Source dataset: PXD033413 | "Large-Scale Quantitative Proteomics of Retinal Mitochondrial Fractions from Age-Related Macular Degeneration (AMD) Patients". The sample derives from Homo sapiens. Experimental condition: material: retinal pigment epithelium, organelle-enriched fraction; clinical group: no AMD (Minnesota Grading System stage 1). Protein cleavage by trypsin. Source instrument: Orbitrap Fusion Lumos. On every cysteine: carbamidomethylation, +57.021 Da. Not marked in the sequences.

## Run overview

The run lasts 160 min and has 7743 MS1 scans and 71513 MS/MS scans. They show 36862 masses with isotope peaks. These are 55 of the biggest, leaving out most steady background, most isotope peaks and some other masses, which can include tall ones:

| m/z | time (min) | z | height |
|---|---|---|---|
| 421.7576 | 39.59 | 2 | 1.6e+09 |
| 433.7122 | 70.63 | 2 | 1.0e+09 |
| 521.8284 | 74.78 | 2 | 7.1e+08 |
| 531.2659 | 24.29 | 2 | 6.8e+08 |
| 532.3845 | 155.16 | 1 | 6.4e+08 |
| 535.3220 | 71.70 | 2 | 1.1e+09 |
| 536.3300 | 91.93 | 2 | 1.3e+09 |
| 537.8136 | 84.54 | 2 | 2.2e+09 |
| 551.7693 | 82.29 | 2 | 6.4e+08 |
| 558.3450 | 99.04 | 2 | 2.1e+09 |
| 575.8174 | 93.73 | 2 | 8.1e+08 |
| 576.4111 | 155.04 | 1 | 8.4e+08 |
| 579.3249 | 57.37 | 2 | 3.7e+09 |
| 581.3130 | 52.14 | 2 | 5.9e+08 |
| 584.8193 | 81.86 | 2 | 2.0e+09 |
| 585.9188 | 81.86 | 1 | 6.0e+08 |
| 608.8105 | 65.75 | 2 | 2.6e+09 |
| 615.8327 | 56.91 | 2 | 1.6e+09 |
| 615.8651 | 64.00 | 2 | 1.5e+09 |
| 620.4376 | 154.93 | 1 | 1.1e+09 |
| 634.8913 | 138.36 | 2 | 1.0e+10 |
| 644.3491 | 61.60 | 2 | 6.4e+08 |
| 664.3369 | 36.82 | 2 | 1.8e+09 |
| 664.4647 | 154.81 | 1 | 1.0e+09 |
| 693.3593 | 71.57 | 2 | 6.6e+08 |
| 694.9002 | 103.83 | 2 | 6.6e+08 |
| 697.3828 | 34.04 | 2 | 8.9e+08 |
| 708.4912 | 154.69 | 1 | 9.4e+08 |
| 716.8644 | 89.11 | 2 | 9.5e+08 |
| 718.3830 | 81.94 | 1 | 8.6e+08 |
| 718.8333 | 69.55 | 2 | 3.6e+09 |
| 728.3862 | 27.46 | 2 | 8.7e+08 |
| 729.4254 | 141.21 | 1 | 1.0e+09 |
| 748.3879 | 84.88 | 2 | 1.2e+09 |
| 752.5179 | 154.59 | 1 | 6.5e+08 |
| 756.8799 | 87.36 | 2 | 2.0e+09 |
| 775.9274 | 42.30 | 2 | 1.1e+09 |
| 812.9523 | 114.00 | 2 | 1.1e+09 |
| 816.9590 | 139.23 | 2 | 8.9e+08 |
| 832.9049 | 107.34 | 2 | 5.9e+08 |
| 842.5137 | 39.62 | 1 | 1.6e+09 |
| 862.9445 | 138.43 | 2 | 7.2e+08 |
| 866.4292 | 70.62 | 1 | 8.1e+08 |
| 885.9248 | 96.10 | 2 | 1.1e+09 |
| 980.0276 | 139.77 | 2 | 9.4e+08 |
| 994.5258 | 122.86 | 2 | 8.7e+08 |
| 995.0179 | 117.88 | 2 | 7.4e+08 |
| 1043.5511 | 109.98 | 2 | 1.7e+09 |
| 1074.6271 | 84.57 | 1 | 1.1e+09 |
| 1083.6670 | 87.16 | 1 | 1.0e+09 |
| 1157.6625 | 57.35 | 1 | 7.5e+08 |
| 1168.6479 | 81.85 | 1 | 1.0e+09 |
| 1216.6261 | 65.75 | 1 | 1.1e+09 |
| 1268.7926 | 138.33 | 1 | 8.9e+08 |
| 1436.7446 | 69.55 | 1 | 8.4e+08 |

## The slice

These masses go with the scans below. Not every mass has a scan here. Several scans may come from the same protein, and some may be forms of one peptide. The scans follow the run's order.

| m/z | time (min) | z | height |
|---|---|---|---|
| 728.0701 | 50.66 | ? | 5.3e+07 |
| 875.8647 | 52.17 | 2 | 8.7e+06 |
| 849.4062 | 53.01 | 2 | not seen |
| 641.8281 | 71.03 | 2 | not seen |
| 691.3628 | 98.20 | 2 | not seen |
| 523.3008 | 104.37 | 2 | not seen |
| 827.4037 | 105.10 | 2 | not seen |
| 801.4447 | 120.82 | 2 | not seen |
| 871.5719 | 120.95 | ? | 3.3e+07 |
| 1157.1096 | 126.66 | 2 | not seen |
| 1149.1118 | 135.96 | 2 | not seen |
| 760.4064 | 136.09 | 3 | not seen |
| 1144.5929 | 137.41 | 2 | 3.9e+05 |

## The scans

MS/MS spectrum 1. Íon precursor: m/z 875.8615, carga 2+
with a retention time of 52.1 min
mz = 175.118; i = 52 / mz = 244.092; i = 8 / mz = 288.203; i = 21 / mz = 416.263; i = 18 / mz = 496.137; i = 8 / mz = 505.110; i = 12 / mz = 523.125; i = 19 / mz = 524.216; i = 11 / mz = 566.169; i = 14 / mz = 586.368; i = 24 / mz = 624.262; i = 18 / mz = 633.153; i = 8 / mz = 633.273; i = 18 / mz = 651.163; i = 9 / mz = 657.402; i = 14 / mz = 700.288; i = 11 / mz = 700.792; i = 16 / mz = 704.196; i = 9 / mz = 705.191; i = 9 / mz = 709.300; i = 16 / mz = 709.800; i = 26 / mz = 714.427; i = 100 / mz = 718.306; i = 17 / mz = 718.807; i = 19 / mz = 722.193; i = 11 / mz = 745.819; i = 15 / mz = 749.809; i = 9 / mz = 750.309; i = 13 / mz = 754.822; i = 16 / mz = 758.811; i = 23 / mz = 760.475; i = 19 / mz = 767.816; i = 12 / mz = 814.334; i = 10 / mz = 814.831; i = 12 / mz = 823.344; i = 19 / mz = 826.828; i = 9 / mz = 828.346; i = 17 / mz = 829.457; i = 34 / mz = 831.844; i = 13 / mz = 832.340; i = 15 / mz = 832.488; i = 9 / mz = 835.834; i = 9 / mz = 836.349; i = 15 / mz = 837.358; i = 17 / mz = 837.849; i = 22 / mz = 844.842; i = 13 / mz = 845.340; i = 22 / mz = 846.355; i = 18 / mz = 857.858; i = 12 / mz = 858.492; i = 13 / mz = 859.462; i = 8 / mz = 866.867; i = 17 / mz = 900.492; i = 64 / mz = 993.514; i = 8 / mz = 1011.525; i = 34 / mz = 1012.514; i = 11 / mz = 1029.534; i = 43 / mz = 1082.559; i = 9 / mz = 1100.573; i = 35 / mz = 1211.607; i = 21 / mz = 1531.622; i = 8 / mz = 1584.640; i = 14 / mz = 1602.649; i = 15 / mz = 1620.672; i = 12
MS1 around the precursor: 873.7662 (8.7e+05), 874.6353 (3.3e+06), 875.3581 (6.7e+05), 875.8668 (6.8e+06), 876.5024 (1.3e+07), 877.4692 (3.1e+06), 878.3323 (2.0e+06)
Ions assigned: 175.118 -> y1, 244.092 -> b3, 288.203 -> y2, 416.263 -> y3, 586.368 -> y5, 633.153 -> b7-H2O, 651.163 -> b7, 657.402 -> y6, 704.196 -> b8-H2O, 709.800 -> y14-H2O++, 714.427 -> y7, 718.807 -> y14++, 722.193 -> b8, 745.819 -> y15-NH3++, 829.457 -> y8, 831.844 -> y17-NH3++, 832.340 -> y17-NH3++ M+1, 866.867 -> precursor-H2O++, 900.492 -> y9, 1011.525 -> y10-H2O, 1012.514 -> y10-NH3, 1029.534 -> y10, 1082.559 -> y11-H2O, 1100.573 -> y11
Leading candidate: AGDAPGEAEADGAGLQLR, carrying an iron(III) ion in place of three protons (+52.911 Da) at an undetermined site, 90%

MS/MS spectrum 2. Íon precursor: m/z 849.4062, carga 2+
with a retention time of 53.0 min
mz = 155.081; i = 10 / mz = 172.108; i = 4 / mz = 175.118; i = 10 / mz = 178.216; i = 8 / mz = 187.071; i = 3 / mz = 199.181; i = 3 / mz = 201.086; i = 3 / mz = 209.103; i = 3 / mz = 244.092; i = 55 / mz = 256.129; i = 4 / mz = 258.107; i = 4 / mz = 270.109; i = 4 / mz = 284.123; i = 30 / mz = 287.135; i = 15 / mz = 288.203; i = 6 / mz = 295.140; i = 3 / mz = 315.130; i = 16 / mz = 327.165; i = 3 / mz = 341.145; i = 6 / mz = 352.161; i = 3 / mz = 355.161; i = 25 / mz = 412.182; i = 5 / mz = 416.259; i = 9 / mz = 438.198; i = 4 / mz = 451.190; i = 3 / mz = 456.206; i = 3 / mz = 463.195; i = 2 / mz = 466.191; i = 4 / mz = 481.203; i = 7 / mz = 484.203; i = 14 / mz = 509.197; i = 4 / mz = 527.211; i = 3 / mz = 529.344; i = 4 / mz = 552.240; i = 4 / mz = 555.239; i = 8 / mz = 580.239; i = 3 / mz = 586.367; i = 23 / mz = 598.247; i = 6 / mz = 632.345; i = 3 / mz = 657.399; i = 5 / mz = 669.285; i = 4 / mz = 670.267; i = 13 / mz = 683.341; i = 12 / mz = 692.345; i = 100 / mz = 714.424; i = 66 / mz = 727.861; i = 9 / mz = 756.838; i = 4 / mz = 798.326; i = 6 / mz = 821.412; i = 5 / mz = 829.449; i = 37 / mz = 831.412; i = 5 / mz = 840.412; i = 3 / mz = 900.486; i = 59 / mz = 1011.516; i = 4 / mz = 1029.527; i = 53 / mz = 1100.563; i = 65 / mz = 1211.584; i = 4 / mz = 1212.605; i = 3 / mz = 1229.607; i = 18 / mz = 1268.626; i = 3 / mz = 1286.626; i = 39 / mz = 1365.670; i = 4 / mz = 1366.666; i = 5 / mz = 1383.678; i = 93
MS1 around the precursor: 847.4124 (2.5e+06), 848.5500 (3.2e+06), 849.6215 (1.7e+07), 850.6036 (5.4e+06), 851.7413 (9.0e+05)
Compared with scan 1, the neutral mass is about 52.91 Da lighter. The peaks in common include scan 1's y3, y5, y6, y7, y8, y9, y10 and y11. Moved by the same mass, divided by the ion's charge: scan 1's b7 to 598.247, b8 to 669.285, y14++ to 692.345.
Ions assigned: 155.081 -> int(PG), 175.118 -> y1, 187.071 -> int(DA), 201.086 -> int(EA), 244.092 -> b3, 258.107 -> int(GEA), 284.123 -> int(DAP), 287.135 -> a4, 288.203 -> y2, 315.130 -> b4, 341.145 -> int(GDAP), 355.161 -> int(APGE), 412.182 -> b5, 416.259 -> y3, 451.190 -> b6-H2O, 484.203 -> int(PGEAE), 529.344 -> y4, 555.239 -> int(PGEAEA), 580.239 -> b7-H2O, 586.367 -> y5, 598.247 -> b7, 657.399 -> y6, 669.285 -> b8, 683.341 -> y14-H2O++, 692.345 -> y14++, 714.424 -> y7, 727.861 -> y15++, 798.326 -> b9, 829.449 -> y8, 840.412 -> precursor-H2O++, 900.486 -> y9, 1011.516 -> y10-H2O, 1029.527 -> y10, 1100.563 -> y11, 1211.584 -> y12-H2O, 1229.607 -> y12, 1268.626 -> y13-H2O, 1286.626 -> y13, 1365.670 -> y14-H2O, 1366.666 -> y14-NH3, 1383.678 -> y14
Leading candidate: AGDAPGEAEADGAGLQLR, 99%

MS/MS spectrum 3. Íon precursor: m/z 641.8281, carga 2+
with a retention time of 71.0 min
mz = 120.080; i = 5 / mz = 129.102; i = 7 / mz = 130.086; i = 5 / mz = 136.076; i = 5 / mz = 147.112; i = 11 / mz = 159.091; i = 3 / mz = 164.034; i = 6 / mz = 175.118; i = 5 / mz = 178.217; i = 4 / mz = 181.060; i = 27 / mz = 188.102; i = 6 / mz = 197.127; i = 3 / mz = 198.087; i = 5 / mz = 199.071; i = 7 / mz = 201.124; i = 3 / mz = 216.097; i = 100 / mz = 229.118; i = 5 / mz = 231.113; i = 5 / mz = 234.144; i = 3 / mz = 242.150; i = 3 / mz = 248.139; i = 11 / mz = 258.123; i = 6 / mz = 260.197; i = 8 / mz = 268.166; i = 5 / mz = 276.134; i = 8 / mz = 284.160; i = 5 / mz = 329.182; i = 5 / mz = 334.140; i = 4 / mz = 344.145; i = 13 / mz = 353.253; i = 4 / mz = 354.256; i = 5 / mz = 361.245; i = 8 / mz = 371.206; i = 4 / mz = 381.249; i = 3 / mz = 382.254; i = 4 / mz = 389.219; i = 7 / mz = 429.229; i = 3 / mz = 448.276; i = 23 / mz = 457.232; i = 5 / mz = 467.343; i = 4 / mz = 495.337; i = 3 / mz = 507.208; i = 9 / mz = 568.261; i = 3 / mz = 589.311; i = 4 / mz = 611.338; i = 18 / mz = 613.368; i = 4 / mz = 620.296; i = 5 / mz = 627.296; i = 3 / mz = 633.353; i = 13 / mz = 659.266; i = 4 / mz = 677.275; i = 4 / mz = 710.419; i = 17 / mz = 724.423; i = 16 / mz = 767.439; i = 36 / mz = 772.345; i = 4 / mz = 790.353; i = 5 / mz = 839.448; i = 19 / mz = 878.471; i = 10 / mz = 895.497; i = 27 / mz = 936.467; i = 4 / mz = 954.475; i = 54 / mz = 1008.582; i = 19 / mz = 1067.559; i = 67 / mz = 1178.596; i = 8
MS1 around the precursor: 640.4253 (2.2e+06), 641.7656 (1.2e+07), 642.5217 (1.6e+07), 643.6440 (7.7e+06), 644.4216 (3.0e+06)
Ions assigned: 129.102 -> y1-H2O, 130.086 -> y1-NH3, 136.076 -> imm. Y, 147.112 -> y1, 188.102 -> a2, 198.087 -> b2-H2O, 199.071 -> b2-NH3, 201.124 -> int(ID-CO), 216.097 -> b2, 229.118 -> int(ID), 242.150 -> int(QI), 260.197 -> y2, 329.182 -> b3, 344.145 -> int(IDD), 361.245 -> y3, 448.276 -> y4, 457.232 -> int(IDDL), 507.208 -> int(DDLY), 589.311 -> y10-H2O++, 611.338 -> y5, 724.423 -> y6, 839.448 -> y7, 936.467 -> y8-H2O, 954.475 -> y8, 1067.559 -> y9, 1178.596 -> y10-NH3
Leading candidate: SQIDDLYSTIK, 99%

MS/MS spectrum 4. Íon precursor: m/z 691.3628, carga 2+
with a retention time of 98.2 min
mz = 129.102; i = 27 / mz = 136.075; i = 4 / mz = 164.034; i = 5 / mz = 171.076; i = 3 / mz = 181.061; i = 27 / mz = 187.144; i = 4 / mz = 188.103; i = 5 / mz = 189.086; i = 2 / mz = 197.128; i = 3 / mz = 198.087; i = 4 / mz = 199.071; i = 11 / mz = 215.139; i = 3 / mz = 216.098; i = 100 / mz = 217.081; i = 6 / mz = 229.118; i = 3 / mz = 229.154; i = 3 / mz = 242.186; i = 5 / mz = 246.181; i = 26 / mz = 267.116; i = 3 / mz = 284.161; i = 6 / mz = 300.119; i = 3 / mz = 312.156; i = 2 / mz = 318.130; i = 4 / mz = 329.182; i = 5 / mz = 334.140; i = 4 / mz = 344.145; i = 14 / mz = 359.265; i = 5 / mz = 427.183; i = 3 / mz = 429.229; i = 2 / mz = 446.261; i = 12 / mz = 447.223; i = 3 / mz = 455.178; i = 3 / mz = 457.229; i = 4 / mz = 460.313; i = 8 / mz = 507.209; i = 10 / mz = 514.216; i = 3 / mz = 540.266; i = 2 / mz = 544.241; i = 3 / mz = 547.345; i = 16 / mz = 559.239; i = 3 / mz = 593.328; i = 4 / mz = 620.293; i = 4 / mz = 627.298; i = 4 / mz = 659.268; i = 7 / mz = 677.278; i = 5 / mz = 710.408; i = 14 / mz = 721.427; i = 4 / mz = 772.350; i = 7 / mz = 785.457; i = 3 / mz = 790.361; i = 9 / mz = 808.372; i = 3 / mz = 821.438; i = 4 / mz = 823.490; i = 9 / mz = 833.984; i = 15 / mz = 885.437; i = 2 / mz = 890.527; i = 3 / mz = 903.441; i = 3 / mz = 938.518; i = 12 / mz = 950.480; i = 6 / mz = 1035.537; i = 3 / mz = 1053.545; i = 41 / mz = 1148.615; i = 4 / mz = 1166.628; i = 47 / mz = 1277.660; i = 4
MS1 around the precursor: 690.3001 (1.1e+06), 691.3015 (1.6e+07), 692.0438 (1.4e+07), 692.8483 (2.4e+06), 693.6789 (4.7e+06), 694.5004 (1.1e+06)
Compared with scan 3, the neutral mass is about 99.07 Da heavier. The peaks in common include that scan's b2 and b3. Shifted by that mass: scan 3's y1 to 246.181 (y2 here), y2 to 359.265 (y3 here), y3 to 460.313 (y4 here), y4 to 547.345 (y5 here), y5 to 710.408 (y6 here).
Ions assigned: 136.075 -> imm. Y, 171.076 -> int(ST-H2O), 187.144 -> int(TI-CO), 188.103 -> a2, 189.086 -> int(ST), 197.128 -> int(TI-H2O), 198.087 -> b2-H2O, 199.071 -> b2-NH3, 215.139 -> int(TI), 216.098 -> b2, 229.118 -> int(ID), 229.154 -> y2-NH3, 242.186 -> int(IK), 246.181 -> y2, 312.156 -> b3-NH3, 329.182 -> b3, 344.145 -> int(IDD), 359.265 -> y3, 427.183 -> b4-NH3, 457.229 -> int(IDDL), 460.313 -> y4, 507.209 -> int(DDLY), 547.345 -> y5, 559.239 -> b5, 710.408 -> y6, 823.490 -> y7, 938.518 -> y8, 1035.537 -> y9-H2O, 1053.545 -> y9, 1148.615 -> y10-H2O, 1166.628 -> y10, 1277.660 -> y11-NH3
Leading candidate: SQIDDLYSTIKV, 99%
Probably mixed in: TDTLEDLFPTTK, charge 2, m/z 690.85; its peaks: 217.081 -> b2, 318.130 -> b3, 446.261 -> y4, 593.328 -> y5, 821.438 -> y7, 950.480 -> y8

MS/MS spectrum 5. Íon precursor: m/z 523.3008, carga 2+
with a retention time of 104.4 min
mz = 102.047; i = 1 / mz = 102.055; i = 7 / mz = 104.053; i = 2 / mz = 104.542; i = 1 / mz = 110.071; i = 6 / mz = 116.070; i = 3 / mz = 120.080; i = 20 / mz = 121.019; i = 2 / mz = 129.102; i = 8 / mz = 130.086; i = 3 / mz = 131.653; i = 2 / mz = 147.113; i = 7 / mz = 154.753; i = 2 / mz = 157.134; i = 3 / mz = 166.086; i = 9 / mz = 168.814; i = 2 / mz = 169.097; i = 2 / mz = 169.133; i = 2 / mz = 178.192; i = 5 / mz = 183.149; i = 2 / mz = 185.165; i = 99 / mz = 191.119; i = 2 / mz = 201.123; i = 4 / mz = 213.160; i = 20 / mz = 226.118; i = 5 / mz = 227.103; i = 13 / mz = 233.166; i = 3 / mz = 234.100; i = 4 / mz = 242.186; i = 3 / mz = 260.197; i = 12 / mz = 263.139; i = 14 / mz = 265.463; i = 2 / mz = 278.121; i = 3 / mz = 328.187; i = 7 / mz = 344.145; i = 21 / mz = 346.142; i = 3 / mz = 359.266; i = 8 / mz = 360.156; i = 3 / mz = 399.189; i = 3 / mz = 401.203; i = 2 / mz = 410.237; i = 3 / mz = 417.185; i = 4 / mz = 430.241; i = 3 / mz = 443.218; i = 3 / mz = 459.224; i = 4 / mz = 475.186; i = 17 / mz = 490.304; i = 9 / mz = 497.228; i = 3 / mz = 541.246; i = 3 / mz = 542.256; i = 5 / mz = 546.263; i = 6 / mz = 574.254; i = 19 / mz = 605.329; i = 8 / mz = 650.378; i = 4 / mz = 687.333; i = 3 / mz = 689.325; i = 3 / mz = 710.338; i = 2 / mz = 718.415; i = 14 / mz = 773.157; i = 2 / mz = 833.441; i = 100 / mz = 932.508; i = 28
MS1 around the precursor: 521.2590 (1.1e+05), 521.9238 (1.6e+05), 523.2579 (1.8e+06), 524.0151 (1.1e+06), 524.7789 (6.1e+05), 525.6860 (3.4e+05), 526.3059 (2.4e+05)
Ions assigned: 104.053 -> imm. M, 129.102 -> y1-H2O, 130.086 -> y1-NH3, 147.113 -> y1, 185.165 -> a2, 213.160 -> b2, 242.186 -> y2-H2O, 260.197 -> y2, 328.187 -> b3, 344.145 -> int(DLD), 346.142 -> int(DMV), 359.266 -> y3, 360.156 -> int(LDM), 459.224 -> int(LDMV), 475.186 -> int(DLDM), 490.304 -> y4, 605.329 -> y5, 687.333 -> b6, 718.415 -> y6, 833.441 -> y7, 932.508 -> y8
Leading candidate: LVDLDMVLK, 99%

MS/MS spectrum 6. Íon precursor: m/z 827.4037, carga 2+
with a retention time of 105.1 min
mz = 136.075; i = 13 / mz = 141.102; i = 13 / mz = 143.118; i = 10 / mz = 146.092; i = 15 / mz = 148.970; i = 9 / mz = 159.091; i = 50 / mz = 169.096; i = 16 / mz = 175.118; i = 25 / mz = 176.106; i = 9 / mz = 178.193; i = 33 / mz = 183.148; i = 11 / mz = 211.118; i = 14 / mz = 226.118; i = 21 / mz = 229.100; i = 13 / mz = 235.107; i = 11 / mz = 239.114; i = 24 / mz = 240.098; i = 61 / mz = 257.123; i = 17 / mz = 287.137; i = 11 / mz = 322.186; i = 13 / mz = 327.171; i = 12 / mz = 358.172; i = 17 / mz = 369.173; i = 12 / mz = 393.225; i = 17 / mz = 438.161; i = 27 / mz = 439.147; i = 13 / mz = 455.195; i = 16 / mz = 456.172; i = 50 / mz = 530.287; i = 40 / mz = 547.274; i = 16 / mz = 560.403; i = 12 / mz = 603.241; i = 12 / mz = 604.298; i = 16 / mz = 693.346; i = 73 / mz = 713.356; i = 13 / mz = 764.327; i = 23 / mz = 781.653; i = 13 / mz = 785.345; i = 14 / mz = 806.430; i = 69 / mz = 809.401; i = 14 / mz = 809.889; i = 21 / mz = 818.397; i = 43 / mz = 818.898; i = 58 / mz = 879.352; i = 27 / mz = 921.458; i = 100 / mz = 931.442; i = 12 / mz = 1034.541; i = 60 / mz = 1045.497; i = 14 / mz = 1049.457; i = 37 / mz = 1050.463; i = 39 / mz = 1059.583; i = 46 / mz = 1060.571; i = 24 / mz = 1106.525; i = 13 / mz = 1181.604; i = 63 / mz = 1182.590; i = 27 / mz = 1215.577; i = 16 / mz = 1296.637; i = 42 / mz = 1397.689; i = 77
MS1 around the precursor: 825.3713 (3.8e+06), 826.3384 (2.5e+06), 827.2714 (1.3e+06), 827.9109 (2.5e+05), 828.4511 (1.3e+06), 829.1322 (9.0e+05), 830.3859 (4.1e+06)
Ions assigned: 136.075 -> imm. Y, 175.118 -> y1, 239.114 -> b2-H2O, 240.098 -> b2-NH3, 257.123 -> b2, 322.186 -> y2, 358.172 -> b3, 393.225 -> y3, 455.195 -> b4-H2O, 456.172 -> b4-NH3, 530.287 -> y4, 603.241 -> b5-NH3, 693.346 -> y5, 806.430 -> y6, 818.397 -> precursor-H2O++, 818.898 -> precursor-NH3++, 921.458 -> y7, 1034.541 -> y8, 1106.525 -> b9-H2O, 1181.604 -> y9, 1296.637 -> y10, 1397.689 -> y11
Leading candidate: QQTDFLDIYHAFR, 99%

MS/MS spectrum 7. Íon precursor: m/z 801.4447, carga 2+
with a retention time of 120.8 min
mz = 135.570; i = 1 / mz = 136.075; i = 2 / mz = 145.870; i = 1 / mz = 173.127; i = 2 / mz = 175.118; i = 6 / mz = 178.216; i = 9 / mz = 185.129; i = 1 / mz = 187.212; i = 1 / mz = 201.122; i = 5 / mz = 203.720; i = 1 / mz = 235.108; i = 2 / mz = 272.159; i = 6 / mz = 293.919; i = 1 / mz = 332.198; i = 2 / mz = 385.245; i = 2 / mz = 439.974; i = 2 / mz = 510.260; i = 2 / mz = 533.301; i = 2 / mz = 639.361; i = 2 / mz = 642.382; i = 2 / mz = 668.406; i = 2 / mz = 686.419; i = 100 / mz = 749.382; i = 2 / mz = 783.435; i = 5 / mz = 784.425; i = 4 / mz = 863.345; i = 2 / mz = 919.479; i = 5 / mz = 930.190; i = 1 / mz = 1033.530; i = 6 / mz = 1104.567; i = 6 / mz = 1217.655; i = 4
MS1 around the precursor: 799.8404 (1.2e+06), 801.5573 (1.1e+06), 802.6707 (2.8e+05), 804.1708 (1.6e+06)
Ions assigned: 173.127 -> a2, 175.118 -> y1, 201.122 -> b2, 272.159 -> b3, 385.245 -> b4, 533.301 -> y5, 749.382 -> y7, 919.479 -> y9, 1033.530 -> y10, 1104.567 -> y11, 1217.655 -> y12
Leading candidate: SLALLANGLTDLSSAR, 99%

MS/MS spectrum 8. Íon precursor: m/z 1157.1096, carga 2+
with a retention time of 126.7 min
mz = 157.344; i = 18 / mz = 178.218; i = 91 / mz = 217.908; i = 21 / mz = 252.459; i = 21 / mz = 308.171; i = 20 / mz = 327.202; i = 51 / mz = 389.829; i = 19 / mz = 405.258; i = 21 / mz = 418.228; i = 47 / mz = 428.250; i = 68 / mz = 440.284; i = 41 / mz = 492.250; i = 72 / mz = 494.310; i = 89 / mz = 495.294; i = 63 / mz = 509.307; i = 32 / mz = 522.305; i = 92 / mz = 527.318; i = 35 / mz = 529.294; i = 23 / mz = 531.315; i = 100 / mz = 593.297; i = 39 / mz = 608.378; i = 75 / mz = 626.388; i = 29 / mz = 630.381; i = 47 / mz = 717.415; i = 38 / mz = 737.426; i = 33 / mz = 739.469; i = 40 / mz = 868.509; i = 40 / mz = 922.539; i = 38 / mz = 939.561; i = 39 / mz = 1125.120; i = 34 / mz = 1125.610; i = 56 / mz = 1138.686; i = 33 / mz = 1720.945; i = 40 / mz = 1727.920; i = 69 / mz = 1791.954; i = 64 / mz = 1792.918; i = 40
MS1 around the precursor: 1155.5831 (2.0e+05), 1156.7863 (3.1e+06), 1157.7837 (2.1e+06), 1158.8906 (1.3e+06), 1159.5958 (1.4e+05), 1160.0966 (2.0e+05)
Ions assigned: 428.250 -> y4-CH4SO, 492.250 -> y4, 494.310 -> a5, 522.305 -> b5, 593.297 -> y5, 1125.120 -> precursor-CH4SO++, 1720.945 -> b16, 1727.920 -> y16-CH4SO, 1791.954 -> y16
Leading candidate: GITLHPELFSIDNGLLTPTM[Oxidation]K, 60%

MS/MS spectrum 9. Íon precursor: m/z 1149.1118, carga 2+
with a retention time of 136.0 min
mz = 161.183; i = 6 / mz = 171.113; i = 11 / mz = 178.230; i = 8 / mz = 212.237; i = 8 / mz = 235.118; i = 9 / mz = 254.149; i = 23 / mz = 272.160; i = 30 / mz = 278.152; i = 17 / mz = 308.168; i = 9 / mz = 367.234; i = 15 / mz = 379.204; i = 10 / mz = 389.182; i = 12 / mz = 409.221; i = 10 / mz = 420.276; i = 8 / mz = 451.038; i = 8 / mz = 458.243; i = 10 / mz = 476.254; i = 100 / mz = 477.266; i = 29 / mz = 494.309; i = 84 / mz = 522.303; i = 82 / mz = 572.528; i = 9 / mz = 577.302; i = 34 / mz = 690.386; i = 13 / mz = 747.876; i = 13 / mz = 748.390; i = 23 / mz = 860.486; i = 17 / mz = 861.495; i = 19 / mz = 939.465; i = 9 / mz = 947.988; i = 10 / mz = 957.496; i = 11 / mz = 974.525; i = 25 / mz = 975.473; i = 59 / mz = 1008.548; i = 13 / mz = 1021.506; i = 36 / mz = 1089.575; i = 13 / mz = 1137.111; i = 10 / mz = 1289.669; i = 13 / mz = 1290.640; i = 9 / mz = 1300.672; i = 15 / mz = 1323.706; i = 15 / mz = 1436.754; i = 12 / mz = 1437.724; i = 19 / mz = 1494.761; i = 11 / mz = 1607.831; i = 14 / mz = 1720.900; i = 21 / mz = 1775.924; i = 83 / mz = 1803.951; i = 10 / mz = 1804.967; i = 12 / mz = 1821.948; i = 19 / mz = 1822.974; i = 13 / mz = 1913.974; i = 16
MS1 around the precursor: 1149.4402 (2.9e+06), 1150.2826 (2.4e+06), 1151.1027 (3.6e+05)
Ions assigned: 171.113 -> b2, 235.118 -> int(HP), 254.149 -> b3-H2O, 272.160 -> b3, 278.152 -> y2, 367.234 -> b4-H2O, 379.204 -> y3, 458.243 -> y4-H2O, 476.254 -> y4, 494.309 -> a5, 522.303 -> b5, 577.302 -> y5, 690.386 -> y6, 747.876 -> b14++, 748.390 -> b7, 860.486 -> y8, 861.495 -> b8, 947.988 -> y17-H2O++, 957.496 -> y9-NH3, 974.525 -> y9, 1008.548 -> b9, 1089.575 -> y10, 1289.669 -> y12, 1323.706 -> b12, 1436.754 -> y13, 1437.724 -> b13, 1494.761 -> b14, 1607.831 -> b15, 1720.900 -> b16, 1775.924 -> y16, 1803.951 -> b17-H2O, 1804.967 -> b17-NH3, 1821.948 -> b17
Leading candidate: GITLHPELFSIDNGLLTPTMK, 99%

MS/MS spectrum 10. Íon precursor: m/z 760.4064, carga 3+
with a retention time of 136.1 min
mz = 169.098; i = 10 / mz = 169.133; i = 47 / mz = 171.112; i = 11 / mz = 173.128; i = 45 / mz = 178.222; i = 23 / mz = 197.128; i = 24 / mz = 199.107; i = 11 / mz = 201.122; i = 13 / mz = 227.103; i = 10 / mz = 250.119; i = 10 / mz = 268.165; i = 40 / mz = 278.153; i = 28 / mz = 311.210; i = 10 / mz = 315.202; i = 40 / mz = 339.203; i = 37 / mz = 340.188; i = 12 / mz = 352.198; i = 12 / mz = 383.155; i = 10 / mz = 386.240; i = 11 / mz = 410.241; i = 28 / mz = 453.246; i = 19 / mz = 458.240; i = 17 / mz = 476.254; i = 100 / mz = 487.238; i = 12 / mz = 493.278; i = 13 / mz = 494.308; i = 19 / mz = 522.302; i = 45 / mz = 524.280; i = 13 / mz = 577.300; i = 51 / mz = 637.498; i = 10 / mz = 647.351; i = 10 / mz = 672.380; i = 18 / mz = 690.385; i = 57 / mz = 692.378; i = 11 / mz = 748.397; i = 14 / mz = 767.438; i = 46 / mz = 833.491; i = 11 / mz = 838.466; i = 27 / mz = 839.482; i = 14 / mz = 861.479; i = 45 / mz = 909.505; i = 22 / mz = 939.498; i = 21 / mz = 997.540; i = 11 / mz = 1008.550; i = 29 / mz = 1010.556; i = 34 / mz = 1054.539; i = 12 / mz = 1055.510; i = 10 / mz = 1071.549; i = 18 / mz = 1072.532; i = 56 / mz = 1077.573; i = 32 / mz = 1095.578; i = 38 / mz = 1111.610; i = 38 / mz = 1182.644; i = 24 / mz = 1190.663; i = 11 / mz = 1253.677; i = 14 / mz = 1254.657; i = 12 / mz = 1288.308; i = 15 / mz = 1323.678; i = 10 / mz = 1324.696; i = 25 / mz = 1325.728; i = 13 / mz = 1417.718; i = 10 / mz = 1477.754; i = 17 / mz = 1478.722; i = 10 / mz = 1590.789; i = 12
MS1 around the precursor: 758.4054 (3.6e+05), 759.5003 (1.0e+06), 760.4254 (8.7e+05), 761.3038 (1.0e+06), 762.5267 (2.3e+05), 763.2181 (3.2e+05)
Ions assigned: nothing assigned
Leading candidate: no confident match

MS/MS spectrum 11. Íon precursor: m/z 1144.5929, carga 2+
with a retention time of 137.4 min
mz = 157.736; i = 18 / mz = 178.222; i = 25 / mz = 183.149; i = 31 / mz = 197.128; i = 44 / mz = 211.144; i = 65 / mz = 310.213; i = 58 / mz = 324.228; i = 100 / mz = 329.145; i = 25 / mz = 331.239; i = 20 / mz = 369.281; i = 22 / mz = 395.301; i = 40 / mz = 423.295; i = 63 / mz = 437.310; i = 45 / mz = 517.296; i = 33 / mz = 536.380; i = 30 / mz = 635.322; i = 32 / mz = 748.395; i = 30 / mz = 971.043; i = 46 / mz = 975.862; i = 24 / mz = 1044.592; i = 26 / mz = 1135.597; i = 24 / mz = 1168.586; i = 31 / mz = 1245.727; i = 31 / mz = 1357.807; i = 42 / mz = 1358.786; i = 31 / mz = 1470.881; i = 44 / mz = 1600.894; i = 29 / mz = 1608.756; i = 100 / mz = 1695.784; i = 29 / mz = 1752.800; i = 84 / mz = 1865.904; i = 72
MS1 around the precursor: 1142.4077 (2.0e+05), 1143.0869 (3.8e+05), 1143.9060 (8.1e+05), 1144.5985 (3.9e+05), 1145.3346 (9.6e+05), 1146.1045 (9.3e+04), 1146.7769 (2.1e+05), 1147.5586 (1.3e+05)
Ions assigned: 183.149 -> int(PL-CO), 197.128 -> b2, 211.144 -> int(PL), 310.213 -> b3, 324.228 -> int(PLI), 395.301 -> a4, 423.295 -> b4, 437.310 -> int(PLIL), 536.380 -> b5, 635.322 -> y5, 748.395 -> y6, 1135.597 -> precursor-H2O++, 1168.586 -> y9, 1608.756 -> y13, 1695.784 -> y14, 1752.800 -> y15, 1865.904 -> y16
Leading candidate: VPLILGSPEDVQEYLTCVQK, 90%

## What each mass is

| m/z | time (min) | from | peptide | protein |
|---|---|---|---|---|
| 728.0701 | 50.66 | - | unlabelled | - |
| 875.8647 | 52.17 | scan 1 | AGDAPGEAEADGAGLQLR, carrying an iron(III) ion in place of three protons (+52.911 Da) at an undetermined site | SLC16A8 |
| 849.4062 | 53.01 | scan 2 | AGDAPGEAEADGAGLQLR | SLC16A8 |
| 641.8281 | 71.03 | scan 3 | SQIDDLYSTIK | ACSL1 |
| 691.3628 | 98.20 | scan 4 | SQIDDLYSTIKV | ACSL1 |
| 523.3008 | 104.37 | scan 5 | LVDLDMVLK | ALDH2 |
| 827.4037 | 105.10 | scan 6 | QQTDFLDIYHAFR | LETMD1 |
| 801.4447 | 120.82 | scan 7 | SLALLANGLTDLSSAR | SLC16A8 |
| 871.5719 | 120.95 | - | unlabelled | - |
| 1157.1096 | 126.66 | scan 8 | GITLHPELFSIDNGLLTPTM[Oxidation]K (uncertain) | ACSL1, if the peptide is right |
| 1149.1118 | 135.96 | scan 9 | GITLHPELFSIDNGLLTPTMK | ACSL1 |
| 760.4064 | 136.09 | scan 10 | unlabelled | - |
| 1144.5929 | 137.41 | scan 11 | VPLILGSPEDVQEYLTCVQK | FBP2 |

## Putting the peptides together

- Scans 1, 2 and 7: 2 peptides of Monocarboxylate transporter 3 (SLC16A8, O95907). These scans cover residues 213-230 and 324-339 of its 504 residues.
- Scans 3, 4 and 9: 3 peptides of Long-chain-fatty-acid--CoA ligase 1 (ACSL1, P33121). These scans cover residues 655-675 and 687-698 of its 698 residues. Scan 8 may belong here too.